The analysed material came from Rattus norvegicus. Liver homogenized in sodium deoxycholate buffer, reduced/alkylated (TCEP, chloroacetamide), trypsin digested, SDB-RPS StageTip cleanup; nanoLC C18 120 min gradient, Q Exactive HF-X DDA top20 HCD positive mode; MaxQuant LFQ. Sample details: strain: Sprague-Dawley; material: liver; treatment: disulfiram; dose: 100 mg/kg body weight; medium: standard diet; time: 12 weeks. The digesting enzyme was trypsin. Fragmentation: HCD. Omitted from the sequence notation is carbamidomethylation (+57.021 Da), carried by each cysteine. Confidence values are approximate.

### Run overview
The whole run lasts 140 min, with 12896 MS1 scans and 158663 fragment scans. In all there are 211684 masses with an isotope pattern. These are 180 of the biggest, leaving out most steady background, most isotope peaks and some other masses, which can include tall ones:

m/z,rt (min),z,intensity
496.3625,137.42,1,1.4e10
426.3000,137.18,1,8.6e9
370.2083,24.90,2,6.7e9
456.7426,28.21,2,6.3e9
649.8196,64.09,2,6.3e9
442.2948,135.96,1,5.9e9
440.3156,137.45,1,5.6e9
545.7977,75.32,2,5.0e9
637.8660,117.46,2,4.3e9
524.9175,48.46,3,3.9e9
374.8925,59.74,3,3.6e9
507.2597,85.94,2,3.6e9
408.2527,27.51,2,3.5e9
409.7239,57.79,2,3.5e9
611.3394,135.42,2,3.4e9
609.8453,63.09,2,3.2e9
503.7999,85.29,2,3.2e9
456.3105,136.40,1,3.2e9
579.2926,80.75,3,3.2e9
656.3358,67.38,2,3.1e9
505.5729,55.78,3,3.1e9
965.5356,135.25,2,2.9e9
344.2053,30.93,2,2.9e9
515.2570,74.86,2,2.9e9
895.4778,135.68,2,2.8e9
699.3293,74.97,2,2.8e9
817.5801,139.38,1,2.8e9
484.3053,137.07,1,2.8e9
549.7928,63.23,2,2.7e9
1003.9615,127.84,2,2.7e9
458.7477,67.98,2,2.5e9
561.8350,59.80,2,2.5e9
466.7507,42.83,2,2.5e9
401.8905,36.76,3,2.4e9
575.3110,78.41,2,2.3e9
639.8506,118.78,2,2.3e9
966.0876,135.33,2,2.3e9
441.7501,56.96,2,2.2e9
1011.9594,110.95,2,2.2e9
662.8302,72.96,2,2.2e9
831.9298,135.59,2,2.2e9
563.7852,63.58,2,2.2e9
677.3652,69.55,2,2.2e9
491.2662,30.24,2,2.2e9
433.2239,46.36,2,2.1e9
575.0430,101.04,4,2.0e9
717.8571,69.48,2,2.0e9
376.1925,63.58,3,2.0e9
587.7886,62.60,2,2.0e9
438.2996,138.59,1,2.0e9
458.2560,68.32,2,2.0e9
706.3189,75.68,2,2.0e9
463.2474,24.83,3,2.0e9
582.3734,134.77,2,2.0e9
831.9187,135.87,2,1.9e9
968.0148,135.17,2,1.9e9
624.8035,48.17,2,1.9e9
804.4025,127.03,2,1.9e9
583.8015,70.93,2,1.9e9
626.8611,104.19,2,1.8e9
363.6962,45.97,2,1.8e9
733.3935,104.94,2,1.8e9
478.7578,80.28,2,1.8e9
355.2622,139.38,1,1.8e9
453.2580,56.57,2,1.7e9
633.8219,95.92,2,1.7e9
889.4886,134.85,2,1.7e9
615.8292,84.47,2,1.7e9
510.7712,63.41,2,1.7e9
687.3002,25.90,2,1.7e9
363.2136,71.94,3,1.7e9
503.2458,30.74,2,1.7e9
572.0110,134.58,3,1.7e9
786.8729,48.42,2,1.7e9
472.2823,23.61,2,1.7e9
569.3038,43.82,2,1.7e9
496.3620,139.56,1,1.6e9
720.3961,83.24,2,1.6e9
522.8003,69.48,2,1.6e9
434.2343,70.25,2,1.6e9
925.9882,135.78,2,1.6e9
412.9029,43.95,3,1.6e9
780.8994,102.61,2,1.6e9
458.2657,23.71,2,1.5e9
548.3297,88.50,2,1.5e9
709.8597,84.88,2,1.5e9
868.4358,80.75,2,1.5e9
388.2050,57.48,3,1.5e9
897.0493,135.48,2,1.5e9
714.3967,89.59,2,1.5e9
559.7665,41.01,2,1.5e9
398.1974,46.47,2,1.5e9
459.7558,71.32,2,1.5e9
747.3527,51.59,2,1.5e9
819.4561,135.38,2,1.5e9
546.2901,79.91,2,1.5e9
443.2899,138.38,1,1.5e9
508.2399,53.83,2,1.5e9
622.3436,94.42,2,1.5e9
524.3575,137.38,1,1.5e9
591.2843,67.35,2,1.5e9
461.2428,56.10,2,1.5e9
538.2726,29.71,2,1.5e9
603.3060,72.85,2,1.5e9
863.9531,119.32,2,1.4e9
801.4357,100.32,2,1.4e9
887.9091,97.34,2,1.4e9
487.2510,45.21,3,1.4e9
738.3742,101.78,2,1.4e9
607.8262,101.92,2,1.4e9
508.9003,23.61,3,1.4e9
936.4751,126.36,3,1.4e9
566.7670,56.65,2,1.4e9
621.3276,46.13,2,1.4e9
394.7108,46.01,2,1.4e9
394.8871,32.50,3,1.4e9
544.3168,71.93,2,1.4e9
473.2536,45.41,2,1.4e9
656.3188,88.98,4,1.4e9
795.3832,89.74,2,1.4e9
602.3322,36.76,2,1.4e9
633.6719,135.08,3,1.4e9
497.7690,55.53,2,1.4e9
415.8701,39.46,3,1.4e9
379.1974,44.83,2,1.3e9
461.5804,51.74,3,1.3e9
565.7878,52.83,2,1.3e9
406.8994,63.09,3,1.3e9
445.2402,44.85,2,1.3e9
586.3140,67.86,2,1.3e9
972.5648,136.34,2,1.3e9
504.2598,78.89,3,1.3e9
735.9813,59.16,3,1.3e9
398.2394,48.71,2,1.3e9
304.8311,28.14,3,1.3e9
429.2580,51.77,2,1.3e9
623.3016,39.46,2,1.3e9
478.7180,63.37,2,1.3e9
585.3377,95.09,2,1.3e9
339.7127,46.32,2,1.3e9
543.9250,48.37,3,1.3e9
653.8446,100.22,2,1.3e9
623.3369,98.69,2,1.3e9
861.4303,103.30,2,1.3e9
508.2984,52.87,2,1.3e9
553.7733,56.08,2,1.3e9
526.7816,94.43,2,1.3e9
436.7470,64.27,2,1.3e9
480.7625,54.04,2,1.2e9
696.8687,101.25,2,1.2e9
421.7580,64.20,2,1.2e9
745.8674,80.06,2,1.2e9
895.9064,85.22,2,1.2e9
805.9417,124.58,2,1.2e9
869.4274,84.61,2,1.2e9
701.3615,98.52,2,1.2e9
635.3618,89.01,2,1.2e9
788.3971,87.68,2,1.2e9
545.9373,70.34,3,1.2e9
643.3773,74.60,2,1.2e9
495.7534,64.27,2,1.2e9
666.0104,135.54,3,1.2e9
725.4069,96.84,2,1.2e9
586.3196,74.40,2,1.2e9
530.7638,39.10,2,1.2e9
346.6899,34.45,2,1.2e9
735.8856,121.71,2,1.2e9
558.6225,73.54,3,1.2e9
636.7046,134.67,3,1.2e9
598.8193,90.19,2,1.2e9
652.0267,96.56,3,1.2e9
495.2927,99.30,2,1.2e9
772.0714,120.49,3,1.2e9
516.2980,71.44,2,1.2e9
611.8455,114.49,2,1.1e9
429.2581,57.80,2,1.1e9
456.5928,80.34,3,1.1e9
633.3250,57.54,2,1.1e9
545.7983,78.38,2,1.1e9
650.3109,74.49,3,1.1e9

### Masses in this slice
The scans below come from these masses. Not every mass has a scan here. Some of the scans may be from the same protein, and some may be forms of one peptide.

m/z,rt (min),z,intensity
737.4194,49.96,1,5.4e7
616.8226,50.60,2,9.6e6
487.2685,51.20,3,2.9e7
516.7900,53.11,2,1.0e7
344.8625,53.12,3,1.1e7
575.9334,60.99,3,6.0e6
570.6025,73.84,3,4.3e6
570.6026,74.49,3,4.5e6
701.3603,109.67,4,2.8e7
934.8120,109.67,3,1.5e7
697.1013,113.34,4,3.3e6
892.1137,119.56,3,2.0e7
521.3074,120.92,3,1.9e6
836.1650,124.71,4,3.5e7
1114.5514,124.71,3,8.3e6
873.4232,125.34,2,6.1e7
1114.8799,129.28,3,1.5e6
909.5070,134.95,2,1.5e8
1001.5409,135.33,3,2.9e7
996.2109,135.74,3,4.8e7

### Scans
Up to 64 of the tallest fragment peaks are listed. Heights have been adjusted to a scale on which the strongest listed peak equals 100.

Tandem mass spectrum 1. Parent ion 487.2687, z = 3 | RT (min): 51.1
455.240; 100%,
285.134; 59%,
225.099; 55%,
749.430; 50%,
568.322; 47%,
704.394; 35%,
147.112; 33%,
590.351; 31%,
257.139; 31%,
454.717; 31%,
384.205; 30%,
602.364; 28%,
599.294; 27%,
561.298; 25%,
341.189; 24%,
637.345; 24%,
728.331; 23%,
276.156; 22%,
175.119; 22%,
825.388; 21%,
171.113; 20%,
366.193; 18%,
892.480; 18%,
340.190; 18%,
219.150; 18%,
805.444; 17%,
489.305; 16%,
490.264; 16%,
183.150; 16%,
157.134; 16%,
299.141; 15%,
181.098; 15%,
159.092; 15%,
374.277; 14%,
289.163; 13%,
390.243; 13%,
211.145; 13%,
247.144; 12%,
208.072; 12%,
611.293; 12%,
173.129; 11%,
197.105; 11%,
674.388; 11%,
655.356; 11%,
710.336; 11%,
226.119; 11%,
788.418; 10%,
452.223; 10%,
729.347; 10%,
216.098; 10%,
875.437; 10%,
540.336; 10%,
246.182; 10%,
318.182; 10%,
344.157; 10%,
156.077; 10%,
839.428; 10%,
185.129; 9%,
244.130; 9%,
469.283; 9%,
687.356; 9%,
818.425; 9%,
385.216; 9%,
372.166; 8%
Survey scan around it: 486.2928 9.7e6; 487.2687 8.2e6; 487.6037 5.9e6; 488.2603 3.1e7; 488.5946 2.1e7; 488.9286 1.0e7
Putative peptide: HFVALSTNTDKVK
How sure: almost certain, 99%
Other candidates: none found
Protein: Glucose-6-phosphate isomerase (Gpi, Q6P6V0)
Peak identities:
- b4, 455.240
- b2, 285.134
- b5, 568.322
- y6, 704.394
- y1, 147.112
- y5, 590.351
- a2, 257.139
- b3, 384.205
- b11-17^2, 599.294
- b6-18, 637.345
- internal VA, 171.113
- b3-18, 366.193
- y8, 892.480
- internal FV-28, 219.150
- y7, 805.444
- y4, 489.305
- internal AL-28, 157.134
- y3, 374.277
- internal FV, 247.144
- b6, 655.356
- y7-17, 788.418
- internal TN, 216.098
- y8-17, 875.437
- y2, 246.182
- internal FVA, 318.182
- internal AL, 185.129
- internal DK, 244.130

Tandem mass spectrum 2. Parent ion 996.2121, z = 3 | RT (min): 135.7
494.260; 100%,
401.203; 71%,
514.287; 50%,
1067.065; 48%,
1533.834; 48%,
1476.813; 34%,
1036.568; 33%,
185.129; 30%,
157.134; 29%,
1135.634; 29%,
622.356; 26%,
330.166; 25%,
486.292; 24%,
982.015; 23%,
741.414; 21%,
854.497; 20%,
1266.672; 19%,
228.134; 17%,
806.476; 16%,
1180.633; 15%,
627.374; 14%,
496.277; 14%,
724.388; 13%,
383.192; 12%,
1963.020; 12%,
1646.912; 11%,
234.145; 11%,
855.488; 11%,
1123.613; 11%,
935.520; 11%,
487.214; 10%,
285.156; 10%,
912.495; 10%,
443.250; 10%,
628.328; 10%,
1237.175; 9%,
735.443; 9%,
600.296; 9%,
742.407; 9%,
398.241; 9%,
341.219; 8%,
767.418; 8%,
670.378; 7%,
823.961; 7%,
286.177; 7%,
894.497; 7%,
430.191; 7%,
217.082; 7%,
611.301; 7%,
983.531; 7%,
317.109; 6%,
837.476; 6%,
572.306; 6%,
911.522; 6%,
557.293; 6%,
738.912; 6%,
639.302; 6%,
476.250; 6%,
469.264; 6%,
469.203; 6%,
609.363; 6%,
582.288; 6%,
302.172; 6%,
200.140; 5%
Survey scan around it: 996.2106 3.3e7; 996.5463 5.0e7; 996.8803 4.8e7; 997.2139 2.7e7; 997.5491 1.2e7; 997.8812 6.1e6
Putative peptide: AITDIINIGIGGSDLGPLMVTEALKPYSK
How sure: almost certain, 99%
Other candidates: none found
Protein: Glucose-6-phosphate isomerase (Gpi, Q6P6V0)
Peak identities:
- y4, 494.260
- b4, 401.203
- b5, 514.287
- y21^2, 1067.065
- y14, 1533.834
- y13, 1476.813
- y9, 1036.568
- b2, 185.129
- a2, 157.134
- y10, 1135.634
- y5, 622.356
- internal ITD, 330.166
- a5, 486.292
- y19^2, 982.015
- b7, 741.414
- b8, 854.497
- y11, 1266.672
- internal IN, 228.134
- y7, 806.476
- y23^2, 1180.633
- b6, 627.374
- b5-18, 496.277
- b7-17, 724.388
- b4-18, 383.192
- y19, 1963.020
- y15, 1646.912
- y2, 234.145
- y22^2, 1123.613
- y8, 935.520
- internal NIG, 285.156
- internal ITDI, 443.250
- y24^2, 1237.175
- y6, 735.443
- internal INIG, 398.241
- internal IIN, 341.219
- y14^2, 767.418
- y15^2, 823.961
- b3, 286.177
- b9-17, 894.497
- internal TD, 217.082
- internal GGSD, 317.109
- b8-17, 837.476
- b9, 911.522
- y13^2, 738.912
- y4-18, 476.250
- b6-18, 609.363
- internal IN-28, 200.140

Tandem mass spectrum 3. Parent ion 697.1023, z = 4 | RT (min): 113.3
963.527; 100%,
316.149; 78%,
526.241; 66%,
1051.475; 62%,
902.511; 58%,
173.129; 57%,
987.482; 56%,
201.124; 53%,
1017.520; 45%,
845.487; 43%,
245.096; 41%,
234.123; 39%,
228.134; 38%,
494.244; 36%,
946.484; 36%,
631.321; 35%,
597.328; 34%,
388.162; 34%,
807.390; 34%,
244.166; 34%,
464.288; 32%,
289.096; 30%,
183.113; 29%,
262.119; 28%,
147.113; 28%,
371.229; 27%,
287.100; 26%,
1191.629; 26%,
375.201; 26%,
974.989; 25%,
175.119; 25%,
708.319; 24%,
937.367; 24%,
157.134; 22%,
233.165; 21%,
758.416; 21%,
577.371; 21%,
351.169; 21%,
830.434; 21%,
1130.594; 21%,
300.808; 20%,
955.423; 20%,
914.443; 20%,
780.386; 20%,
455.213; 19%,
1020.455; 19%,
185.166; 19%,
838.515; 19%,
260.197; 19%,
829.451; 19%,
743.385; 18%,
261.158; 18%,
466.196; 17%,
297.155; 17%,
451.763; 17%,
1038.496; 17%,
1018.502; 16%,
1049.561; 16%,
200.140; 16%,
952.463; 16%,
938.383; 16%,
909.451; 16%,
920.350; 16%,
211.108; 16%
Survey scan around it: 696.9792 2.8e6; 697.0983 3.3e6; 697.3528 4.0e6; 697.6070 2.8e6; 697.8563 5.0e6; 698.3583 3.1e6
Putative peptide: KIEPELDGSSAVTSHDSSTN(-nh3)GLIGFIK
How sure: less likely, 30%
Other candidates: none found
Protein: Glucose-6-phosphate isomerase (Gpi, Q6P6V0), if the peptide is right
Peak identities:
- b5, 597.328
- y4, 464.288
- y1, 147.113
- b3, 371.229
- y5, 577.371
- y15^2, 780.386
- y2, 260.197
- y21^2, 1038.496

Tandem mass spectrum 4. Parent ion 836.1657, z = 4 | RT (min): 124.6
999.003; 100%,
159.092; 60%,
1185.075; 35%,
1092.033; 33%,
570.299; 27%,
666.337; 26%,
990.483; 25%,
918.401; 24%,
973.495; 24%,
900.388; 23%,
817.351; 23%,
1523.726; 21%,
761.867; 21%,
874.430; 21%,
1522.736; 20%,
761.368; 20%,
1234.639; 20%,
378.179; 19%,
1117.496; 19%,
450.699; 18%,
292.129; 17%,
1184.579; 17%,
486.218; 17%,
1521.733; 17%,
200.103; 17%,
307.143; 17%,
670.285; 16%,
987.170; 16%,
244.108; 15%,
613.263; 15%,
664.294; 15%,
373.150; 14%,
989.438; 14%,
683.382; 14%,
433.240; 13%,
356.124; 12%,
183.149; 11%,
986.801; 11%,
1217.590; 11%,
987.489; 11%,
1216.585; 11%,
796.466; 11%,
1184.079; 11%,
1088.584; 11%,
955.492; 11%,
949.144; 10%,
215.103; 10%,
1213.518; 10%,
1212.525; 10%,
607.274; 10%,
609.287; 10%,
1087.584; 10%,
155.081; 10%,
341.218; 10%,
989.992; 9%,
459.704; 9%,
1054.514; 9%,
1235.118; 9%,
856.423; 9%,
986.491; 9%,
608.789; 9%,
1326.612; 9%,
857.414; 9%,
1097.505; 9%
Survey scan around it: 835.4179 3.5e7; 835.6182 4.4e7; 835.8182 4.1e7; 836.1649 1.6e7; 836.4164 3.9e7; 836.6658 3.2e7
Putative peptide: VDYQTGPIVWGEPGTNGQHAFYQLIHQGTK
How sure: highly likely, 90%
Other candidates: none found
Protein: Glucose-6-phosphate isomerase (Gpi, Q6P6V0)
Peak identities:
- y18^2, 999.003
- imm(W), 159.092
- y21^2, 1185.075
- y20^2, 1092.033
- y5, 570.299
- y18^3, 666.337
- y18-17^2, 990.483
- b9, 973.495
- b8, 874.430
- y10, 1234.639
- internal YQ, 292.129
- internal WG, 244.108
- b6, 664.294
- internal WGE, 373.150
- y6, 683.382
- y4, 433.240
- b11+i, 1217.590
- b11, 1216.585
- y7, 796.466
- y9+i, 1088.584
- b9-18, 955.492
- b2, 215.103
- b5, 607.274
- y9, 1087.584
- internal GP, 155.081
- y18-18^2, 989.992
- b8-18, 856.423
- b8-17, 857.414

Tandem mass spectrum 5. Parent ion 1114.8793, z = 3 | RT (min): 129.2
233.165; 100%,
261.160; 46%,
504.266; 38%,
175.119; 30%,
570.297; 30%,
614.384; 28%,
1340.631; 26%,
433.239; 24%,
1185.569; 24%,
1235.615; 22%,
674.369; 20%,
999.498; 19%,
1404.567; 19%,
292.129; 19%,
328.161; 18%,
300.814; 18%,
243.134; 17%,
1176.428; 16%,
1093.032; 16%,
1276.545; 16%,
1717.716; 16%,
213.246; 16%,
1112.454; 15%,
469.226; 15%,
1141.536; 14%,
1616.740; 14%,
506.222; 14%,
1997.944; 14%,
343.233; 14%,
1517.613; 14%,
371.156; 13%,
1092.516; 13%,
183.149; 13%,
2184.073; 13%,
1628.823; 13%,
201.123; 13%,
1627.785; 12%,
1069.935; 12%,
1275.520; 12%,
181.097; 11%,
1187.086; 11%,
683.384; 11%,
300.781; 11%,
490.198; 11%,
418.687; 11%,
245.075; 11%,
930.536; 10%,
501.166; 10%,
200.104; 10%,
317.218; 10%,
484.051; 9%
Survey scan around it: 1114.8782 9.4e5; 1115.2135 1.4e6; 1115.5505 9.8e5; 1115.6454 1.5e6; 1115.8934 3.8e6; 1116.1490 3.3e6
Putative peptide: VDYQTGPIVWGEPGTN(deam)GQHAFYQLIHQGTK
How sure: less likely, 25%
Other candidates: VDYQTGPIVWGEPGTNGQ(deam)HAFYQLIHQGTK (less likely, 20%); VDYQTGPIVWGEPGTNGQHAFYQ(deam)LIHQGTK (less likely, 15%)
The site of the modification is ambiguous.
Protein: Glucose-6-phosphate isomerase (Gpi, Q6P6V0), if the peptide is right
Peak identities (first sequence):
- y5, 570.297
- y4, 433.239
- y21^2, 1185.569
- y18^2, 999.498
- b4, 506.222
- y18, 1997.944
- y20^2, 1092.516
- y20, 2184.073
- y6, 683.384

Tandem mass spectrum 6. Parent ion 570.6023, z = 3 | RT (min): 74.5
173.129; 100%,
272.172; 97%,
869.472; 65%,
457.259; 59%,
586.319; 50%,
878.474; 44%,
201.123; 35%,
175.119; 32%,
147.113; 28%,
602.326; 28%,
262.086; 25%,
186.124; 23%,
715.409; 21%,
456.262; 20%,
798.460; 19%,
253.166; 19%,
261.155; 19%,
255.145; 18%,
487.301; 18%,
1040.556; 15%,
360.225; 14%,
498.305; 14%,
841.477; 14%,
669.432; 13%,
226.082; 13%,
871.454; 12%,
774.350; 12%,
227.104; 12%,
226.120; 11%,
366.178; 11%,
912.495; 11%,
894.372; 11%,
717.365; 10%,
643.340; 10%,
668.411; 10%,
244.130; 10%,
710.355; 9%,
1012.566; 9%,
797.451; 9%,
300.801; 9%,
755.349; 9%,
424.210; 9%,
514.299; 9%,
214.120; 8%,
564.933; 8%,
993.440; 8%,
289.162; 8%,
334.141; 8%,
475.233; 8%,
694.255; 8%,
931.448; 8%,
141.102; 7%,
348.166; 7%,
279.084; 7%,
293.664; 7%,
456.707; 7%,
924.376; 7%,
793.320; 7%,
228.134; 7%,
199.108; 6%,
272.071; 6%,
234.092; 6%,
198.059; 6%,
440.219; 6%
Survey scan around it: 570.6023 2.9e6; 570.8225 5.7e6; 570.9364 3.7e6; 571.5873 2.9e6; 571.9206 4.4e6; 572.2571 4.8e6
Putative peptide: SIM(ox)MDGKDVMPEVNK
How sure: more likely than not, 65%
Other candidates: SIMM(ox)DGKDVMPEVNK (less likely, 30%)
The site of the modification is ambiguous.
Protein: Glucose-6-phosphate isomerase (Gpi, Q6P6V0)
Peak identities (first sequence):
- a2, 173.129
- y5, 586.319
- b2, 201.123
- y1, 147.113
- y2, 261.155
- y3, 360.225
- b8, 894.372
- y6, 717.365
- y2-17, 244.130
- y13^2, 755.349
- parent-17^3, 564.933
- b9, 993.440
- y8, 931.448
- y5^2, 293.664
Looks chimeric with: IRIDELEPR, charge 2, m/z 570.82; its peaks: y1 175.119, y2 272.172, b4 498.305, y4 514.299, y5 643.340, b7 869.472, y7 871.454

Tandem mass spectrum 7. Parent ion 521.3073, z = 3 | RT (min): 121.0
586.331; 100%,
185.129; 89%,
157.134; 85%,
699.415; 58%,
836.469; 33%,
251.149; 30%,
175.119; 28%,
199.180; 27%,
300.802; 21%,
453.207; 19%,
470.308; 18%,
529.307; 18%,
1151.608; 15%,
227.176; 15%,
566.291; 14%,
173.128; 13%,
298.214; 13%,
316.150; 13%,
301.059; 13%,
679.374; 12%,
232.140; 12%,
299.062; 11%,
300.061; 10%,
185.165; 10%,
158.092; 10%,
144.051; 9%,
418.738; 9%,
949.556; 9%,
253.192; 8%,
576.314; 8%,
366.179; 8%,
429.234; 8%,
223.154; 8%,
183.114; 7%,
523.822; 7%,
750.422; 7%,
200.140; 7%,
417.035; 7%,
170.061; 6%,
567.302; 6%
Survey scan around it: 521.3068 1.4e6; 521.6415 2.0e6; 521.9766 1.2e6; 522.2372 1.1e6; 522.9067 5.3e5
Putative peptide: IALLSDIHLGPTVGR
How sure: almost certain, 99%
Other candidates: none found
Protein: Transmembrane protein with metallophosphoesterase domain (Tmppe, A0A8I6A1H4)
Peak identities:
- y6, 586.331
- b2, 185.129
- a2, 157.134
- y7, 699.415
- y8, 836.469
- internal IH, 251.149
- y1, 175.119
- internal LL-28, 199.180
- internal SDIH, 453.207
- y5, 529.307
- y11, 1151.608
- internal LL, 227.176
- b3, 298.214
- internal LSD, 316.150
- y2, 232.140
- y1-17, 158.092
- y8^2, 418.738
- y9, 949.556
- y11^2, 576.314
- internal DIH, 366.179
- internal LLSD, 429.234
- internal IH-28, 223.154
- y11-18^2, 567.302

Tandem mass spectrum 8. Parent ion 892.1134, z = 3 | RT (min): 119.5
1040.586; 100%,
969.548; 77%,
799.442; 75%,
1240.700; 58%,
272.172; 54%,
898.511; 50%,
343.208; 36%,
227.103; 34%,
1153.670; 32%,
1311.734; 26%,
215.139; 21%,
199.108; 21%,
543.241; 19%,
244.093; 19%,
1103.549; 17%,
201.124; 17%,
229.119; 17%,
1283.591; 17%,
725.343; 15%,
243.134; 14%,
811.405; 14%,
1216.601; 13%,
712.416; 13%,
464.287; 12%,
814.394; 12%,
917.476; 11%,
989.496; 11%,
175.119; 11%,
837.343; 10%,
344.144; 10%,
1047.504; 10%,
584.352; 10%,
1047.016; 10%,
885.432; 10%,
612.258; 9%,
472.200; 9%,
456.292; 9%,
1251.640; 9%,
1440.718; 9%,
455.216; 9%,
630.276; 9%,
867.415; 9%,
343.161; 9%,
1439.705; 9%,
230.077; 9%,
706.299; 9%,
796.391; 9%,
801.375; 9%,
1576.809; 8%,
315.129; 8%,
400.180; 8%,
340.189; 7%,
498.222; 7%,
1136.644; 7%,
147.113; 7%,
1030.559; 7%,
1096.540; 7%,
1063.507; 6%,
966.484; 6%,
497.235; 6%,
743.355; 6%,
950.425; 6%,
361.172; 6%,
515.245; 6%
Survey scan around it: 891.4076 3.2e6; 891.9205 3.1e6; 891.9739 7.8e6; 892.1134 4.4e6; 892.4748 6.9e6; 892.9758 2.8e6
Putative peptide: IEPELDGSSAVTSHDSSTNGLIGFIK
How sure: highly likely, 90%
Other candidates: none found
Protein: Glucose-6-phosphate isomerase (Gpi, Q6P6V0)
Peak identities:
- a2, 215.139
- y22^2, 1103.549
- b2, 243.134
- y24^3, 811.405
- y24^2, 1216.601
- y4, 464.287
- y18^2, 917.476
- y20^2, 989.496
- y21^2, 1047.016
- y12, 1251.640
- y15, 1576.809
- b3, 340.189
- y11, 1136.644
- y1, 147.113
Looks chimeric with: DLDQASLAAVSQQLAPR, charge 2, m/z 891.97; its peaks: y1 175.119, b2 229.119, y2 272.172, y3 343.208, b3 344.144, y4 456.292, b5 543.241, y5 584.352, b6 630.276, y6 712.416, b7 743.355, y7 799.442, b8 814.394, b9 885.432, y8 898.511, y9 969.548, y10 1040.586, y11 1153.670, y12 1240.700, y13 1311.734

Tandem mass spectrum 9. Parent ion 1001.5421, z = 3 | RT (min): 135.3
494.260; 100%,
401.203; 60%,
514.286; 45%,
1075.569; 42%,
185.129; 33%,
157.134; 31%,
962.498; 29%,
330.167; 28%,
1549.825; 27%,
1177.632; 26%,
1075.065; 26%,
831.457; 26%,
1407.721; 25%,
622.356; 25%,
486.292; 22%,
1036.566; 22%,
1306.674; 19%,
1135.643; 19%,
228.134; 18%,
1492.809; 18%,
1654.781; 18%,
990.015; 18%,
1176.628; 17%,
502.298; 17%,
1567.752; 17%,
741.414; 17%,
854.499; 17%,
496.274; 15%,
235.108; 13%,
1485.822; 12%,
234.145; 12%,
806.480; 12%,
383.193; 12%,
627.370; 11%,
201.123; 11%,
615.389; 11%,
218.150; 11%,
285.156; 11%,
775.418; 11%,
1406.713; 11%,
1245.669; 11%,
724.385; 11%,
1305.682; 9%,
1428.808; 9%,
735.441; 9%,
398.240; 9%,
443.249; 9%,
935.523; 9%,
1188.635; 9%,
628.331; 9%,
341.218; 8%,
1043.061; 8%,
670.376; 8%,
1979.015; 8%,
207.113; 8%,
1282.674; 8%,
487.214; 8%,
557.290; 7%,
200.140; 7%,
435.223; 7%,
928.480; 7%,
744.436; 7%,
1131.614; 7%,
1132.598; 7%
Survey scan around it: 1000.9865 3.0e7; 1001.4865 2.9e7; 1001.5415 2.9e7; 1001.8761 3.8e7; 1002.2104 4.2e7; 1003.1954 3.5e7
Compared with scan 2, the neutral mass is about 15.99 Da heavier. Recurring here: that scan's y2, y4, y5, y6, y7, y8, y9 and y10. Shifted by that mass, divided by the ion's charge: scan 2's y11 to 1282.674, y13 to 1492.809, y14 to 1549.825, y14^2 to 775.418, y19 to 1979.015.
Putative peptide: AITDIINIGIGGSDLGPLM(ox)VTEALKPYSK
How sure: almost certain, 99%
Other candidates: none found
Protein: Glucose-6-phosphate isomerase (Gpi, Q6P6V0)
Peak identities:
- y4, 494.260
- b4, 401.203
- b5, 514.286
- y21^2+i, 1075.569
- b2, 185.129
- a2, 157.134
- internal ITD, 330.167
- y14, 1549.825
- y21^2, 1075.065
- y5, 622.356
- a5, 486.292
- y9, 1036.566
- y10, 1135.643
- internal IN, 228.134
- y13, 1492.809
- y19^2, 990.015
- b7, 741.414
- b8, 854.499
- b5-18, 496.274
- y14-64, 1485.822
- y2, 234.145
- y7, 806.480
- b4-18, 383.193
- b6, 627.370
- internal VT, 201.123
- internal NIG, 285.156
- y14^2, 775.418
- b7-17, 724.385
- y13-64, 1428.808
- y6, 735.441
- internal INIG, 398.240
- internal ITDI, 443.249
- y8, 935.523
- y23^2, 1188.635
- internal IIN, 341.218
- y21-64^2, 1043.061
- y19, 1979.015
- y11, 1282.674
- internal IN-28, 200.140
- y22^2, 1131.614

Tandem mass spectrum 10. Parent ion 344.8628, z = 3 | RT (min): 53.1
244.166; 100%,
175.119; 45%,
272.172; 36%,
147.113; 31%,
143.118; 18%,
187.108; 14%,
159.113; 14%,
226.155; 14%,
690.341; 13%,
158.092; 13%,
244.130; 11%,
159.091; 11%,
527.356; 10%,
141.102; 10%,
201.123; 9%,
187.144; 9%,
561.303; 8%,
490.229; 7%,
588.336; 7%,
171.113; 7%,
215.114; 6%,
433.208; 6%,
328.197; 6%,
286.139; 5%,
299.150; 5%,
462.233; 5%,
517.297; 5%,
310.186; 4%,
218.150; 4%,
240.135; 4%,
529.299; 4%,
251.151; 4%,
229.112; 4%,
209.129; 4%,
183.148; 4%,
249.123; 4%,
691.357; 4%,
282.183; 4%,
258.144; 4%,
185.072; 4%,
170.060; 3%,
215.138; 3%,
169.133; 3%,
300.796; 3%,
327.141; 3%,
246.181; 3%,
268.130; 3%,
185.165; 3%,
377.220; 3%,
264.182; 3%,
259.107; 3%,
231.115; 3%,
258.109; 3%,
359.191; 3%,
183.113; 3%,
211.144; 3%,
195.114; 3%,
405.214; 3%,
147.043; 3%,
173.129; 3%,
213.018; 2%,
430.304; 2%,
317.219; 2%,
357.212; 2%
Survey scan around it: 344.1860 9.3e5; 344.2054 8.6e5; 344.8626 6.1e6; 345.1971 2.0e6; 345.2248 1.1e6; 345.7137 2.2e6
Putative peptide: VKEFGIDPK
How sure: almost certain, 99%
Other candidates: none found
Protein: Glucose-6-phosphate isomerase (Gpi, Q6P6V0)
Peak identities:
- y2, 244.166
- y1, 147.113
- y2-18, 226.155
- b4-17^2, 244.130
- b5, 561.303
- internal FGID, 433.208
- internal GID, 286.139
- internal KEFG, 462.233
- y5, 529.299
- y3, 359.191
- b2-17, 211.144
- internal KEF, 405.214
- b3, 357.212

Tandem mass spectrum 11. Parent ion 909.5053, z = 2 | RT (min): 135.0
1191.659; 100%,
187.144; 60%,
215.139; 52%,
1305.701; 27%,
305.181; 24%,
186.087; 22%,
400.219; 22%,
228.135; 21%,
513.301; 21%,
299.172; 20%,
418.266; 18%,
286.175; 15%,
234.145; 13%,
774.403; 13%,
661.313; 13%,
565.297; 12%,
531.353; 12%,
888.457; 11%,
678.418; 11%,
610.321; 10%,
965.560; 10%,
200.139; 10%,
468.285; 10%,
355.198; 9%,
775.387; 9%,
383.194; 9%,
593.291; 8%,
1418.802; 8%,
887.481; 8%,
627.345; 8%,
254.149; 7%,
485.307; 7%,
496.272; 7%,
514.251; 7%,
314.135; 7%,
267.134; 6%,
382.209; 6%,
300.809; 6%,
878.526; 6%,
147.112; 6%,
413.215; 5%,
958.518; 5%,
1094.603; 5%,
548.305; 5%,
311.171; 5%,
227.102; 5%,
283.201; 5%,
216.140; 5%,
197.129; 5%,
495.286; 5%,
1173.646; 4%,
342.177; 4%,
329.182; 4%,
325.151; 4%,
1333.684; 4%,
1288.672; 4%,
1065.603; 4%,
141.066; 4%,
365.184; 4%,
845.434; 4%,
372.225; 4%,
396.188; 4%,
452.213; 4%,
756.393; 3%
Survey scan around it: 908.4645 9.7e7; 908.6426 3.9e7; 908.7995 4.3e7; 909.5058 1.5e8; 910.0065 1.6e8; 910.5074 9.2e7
Putative peptide: TLANLNPESSLFIIASK
How sure: almost certain, 99%
Other candidates: none found
Protein: Glucose-6-phosphate isomerase (Gpi, Q6P6V0)
Peak identities:
- y11, 1191.659
- a2, 187.144
- b2, 215.139
- y12, 1305.701
- y3, 305.181
- internal AN, 186.087
- b4, 400.219
- internal NL, 228.135
- b5, 513.301
- internal LAN, 299.172
- y4, 418.266
- b3, 286.175
- y2, 234.145
- y5, 531.353
- y6, 678.418
- b6-17, 610.321
- y9, 965.560
- internal NL-28, 200.139
- b4-17, 383.194
- y13, 1418.802
- b6, 627.345
- a5, 485.307
- b5-17, 496.272
- internal PESSL, 514.251
- internal PES, 314.135
- b4-18, 382.209
- y8, 878.526
- y1, 147.112
- internal ANLN, 413.215
- y10, 1094.603
- internal PE, 227.102
- b2-18, 197.129
- b5-18, 495.286
- y11-18, 1173.646
- internal NLN, 342.177
- y12-17, 1288.672
- a4, 372.225

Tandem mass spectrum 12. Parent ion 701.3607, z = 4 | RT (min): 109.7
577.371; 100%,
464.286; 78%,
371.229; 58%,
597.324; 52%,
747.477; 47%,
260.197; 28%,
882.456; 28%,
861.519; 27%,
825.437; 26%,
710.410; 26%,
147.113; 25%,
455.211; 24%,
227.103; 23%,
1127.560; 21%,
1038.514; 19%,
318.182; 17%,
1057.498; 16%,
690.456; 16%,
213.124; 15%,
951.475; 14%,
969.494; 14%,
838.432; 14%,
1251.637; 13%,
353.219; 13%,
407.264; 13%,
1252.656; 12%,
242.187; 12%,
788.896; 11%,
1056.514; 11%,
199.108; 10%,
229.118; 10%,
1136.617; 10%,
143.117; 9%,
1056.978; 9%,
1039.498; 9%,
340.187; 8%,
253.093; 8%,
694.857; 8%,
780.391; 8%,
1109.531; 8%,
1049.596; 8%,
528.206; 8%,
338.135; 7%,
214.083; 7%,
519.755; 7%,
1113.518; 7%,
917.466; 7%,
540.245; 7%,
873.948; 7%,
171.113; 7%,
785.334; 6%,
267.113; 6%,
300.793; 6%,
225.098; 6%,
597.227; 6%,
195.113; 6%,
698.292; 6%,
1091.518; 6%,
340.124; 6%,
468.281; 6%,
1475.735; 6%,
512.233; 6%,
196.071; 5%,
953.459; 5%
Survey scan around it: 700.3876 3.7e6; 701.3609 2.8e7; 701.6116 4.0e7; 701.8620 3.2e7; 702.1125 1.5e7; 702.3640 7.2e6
Against scan 8, the neutral mass is about 128.10 Da heavier. Shared peaks include scan 8's y1, y4, y12 and y18^2. Shifted by that mass: that scan's b2 to 371.229 (b3 here), b3 to 468.281 (b4 here).
Putative peptide: KIEPELDGSSAVTSHDSSTNGLIGFIK
How sure: almost certain, 99%
Other candidates: none found
Protein: Glucose-6-phosphate isomerase (Gpi, Q6P6V0)
Peak identities:
- y5, 577.371
- y4, 464.286
- b3, 371.229
- b5, 597.324
- y7, 747.477
- y2, 260.197
- b8, 882.456
- y8, 861.519
- b7, 825.437
- b6, 710.410
- y1, 147.113
- internal PELD, 455.211
- internal EP, 227.103
- b11, 1127.560
- b10-18, 1038.514
- internal IGF, 318.182
- y6, 690.456
- b9-18, 951.475
- b9, 969.494
- y16^2, 838.432
- y12, 1251.637
- b3-18, 353.219
- y3, 407.264
- b2, 242.187
- y15^2, 788.896
- b10, 1056.514
- internal EP-28, 199.108
- internal LD, 229.118
- y11, 1136.617
- internal AV-28, 143.117
- b21^2, 1056.978
- b10-17, 1039.498
- internal IEP, 340.187
- internal HD, 253.093
- y13^2, 694.857
- b23^3, 780.391
- b11-18, 1109.531
- y10, 1049.596
- b10-18^2, 519.755
- b22^2, 1113.518
- y18^2, 917.466
- y17^2, 873.948
- internal AV, 171.113
- internal SH, 225.098
- internal SHD, 340.124
- b4, 468.281
- y14, 1475.735
- internal PELDG, 512.233

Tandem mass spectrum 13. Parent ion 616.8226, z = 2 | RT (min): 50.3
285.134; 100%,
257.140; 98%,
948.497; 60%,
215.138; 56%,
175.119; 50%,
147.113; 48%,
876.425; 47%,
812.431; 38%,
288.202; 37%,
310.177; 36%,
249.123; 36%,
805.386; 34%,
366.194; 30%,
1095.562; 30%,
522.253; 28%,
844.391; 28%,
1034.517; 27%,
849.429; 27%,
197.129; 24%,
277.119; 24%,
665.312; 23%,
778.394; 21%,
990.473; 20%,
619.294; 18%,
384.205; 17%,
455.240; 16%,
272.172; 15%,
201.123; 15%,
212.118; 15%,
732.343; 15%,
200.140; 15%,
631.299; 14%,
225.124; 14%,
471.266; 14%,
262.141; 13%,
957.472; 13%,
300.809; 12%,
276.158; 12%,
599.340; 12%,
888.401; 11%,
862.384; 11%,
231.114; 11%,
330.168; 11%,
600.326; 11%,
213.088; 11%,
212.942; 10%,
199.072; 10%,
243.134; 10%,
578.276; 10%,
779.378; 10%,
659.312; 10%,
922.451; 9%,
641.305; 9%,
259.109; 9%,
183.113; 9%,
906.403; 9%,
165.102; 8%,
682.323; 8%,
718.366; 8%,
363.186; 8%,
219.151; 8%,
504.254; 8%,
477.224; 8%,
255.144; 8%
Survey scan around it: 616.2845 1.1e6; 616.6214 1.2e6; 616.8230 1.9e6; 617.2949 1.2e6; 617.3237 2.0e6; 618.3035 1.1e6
Relative to scan 1, the neutral mass is about 227.15 Da lighter. The peaks in common include that scan's b2, b3, b4 and y1. Shifted by that mass: that scan's y7 to 578.276 (y5 here), y8 to 665.312 (y6 here).
Putative peptide: HFVALSTNTDK
How sure: highly likely, 90%
Other candidates: none found
Protein: Glucose-6-phosphate isomerase (Gpi, Q6P6V0)
Peak identities:
- b2, 285.134
- a2, 257.140
- y9, 948.497
- y1, 147.113
- b3-18, 366.194
- y10, 1095.562
- y8, 849.429
- y6, 665.312
- y7, 778.394
- b3, 384.205
- b4, 455.240
- y2, 262.141
- y5, 578.276
- y3, 363.186
- y4, 477.224

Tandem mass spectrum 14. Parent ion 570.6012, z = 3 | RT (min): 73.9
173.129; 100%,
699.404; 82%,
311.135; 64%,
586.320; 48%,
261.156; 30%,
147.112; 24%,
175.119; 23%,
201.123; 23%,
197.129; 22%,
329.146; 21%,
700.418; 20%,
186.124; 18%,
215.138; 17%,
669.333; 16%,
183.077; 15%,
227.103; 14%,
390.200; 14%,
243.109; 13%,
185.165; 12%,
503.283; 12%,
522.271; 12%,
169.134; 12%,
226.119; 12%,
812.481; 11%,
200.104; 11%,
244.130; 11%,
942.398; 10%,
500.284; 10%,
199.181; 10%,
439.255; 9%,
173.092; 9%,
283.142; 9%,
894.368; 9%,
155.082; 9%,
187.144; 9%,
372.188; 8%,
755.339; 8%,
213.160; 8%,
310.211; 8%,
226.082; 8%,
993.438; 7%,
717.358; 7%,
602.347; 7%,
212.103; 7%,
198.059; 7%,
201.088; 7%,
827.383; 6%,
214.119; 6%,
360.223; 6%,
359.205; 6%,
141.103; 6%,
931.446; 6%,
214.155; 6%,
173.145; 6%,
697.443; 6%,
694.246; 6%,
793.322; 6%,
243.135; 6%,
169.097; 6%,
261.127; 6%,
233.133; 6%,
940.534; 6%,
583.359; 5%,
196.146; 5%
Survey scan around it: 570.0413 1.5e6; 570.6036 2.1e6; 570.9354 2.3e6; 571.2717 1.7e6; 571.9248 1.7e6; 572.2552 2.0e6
Putative peptide: SIMM(ox)DGKDVMPEVNK
How sure: about even, 60%
Other candidates: SIM(ox)MDGKDVMPEVNK (about even, 40%)
The site of the modification is ambiguous.
Protein: Glucose-6-phosphate isomerase (Gpi, Q6P6V0)
Peak identities (first sequence):
- a2, 173.129
- y5, 586.320
- y2, 261.156
- y1, 147.112
- b2, 201.123
- y2-17, 244.130
- b8, 894.368
- y13^2, 755.339
- b9, 993.438
- y6, 717.358
- y3, 360.223
- y8, 931.446

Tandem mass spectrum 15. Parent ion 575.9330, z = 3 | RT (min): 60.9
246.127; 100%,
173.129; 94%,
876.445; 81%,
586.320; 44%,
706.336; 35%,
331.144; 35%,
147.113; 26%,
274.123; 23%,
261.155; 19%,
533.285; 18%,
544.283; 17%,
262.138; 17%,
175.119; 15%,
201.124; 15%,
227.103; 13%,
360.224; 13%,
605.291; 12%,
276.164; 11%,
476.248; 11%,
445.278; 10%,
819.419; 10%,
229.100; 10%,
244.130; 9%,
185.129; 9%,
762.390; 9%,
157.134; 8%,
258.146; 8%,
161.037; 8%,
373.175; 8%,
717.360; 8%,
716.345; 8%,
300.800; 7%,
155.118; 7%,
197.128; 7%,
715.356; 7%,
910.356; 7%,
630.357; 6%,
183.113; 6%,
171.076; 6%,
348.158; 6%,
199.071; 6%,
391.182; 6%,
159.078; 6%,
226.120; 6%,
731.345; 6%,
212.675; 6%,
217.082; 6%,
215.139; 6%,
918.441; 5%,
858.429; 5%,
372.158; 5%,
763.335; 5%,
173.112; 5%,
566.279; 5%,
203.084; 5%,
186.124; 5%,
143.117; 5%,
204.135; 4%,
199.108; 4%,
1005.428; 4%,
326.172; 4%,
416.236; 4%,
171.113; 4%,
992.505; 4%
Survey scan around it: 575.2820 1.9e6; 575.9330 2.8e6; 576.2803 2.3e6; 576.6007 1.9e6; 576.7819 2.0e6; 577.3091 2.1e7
Putative peptide: SIM(ox)M(ox)DGKDVMPEVNK
How sure: highly likely, 95%
Other candidates: none found
Protein: Glucose-6-phosphate isomerase (Gpi, Q6P6V0)
Peak identities:
- a2, 173.129
- y5, 586.320
- y1, 147.113
- y2, 261.155
- b2, 201.124
- y3, 360.224
- y2-17, 244.130
- y6, 717.360
- b8, 910.356
- b2-18, 183.113
- b3, 348.158
- y13^2, 763.335
- internal PEV, 326.172

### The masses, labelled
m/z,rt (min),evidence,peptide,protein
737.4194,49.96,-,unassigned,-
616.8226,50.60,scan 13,HFVALSTNTDK,Gpi
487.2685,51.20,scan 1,HFVALSTNTDKVK,Gpi
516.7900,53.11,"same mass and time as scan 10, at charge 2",VKEFGIDPK,Gpi
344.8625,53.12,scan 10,VKEFGIDPK,Gpi
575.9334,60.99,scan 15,SIM(ox)M(ox)DGKDVMPEVNK,Gpi
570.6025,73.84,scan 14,SIMM(ox)DGKDVMPEVNK (site uncertain),Gpi
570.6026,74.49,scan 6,SIM(ox)MDGKDVMPEVNK (site uncertain),Gpi
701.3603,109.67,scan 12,KIEPELDGSSAVTSHDSSTNGLIGFIK,Gpi
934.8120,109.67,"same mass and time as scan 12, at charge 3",KIEPELDGSSAVTSHDSSTNGLIGFIK,Gpi
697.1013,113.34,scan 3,KIEPELDGSSAVTSHDSSTN(-nh3)GLIGFIK (only a guess),"Gpi, if the peptide is right"
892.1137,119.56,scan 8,IEPELDGSSAVTSHDSSTNGLIGFIK,Gpi
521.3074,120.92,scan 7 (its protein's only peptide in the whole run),IALLSDIHLGPTVGR,Tmppe (rests on one peptide)
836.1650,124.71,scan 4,VDYQTGPIVWGEPGTNGQHAFYQLIHQGTK,Gpi
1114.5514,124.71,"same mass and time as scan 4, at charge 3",VDYQTGPIVWGEPGTNGQHAFYQLIHQGTK,Gpi
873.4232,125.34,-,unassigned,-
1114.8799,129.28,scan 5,VDYQTGPIVWGEPGTN(deam)GQHAFYQLIHQGTK (only a guess),"Gpi, if the peptide is right"
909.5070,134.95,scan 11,TLANLNPESSLFIIASK,Gpi
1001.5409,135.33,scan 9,AITDIINIGIGGSDLGPLM(ox)VTEALKPYSK,Gpi
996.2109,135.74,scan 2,AITDIINIGIGGSDLGPLMVTEALKPYSK,Gpi

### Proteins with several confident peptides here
- Scans 1, 2, 4, 6, 8, 9, 10, 11, 12, 13, 14 and 15: 9 peptides of Glucose-6-phosphate isomerase (Gpi, Q6P6V0). These scans cover residues 110-124, 148-176, 195-211, 242-261, 371-400 and 524-550 of its 558 residues. Scans 3 and 5 may belong here too.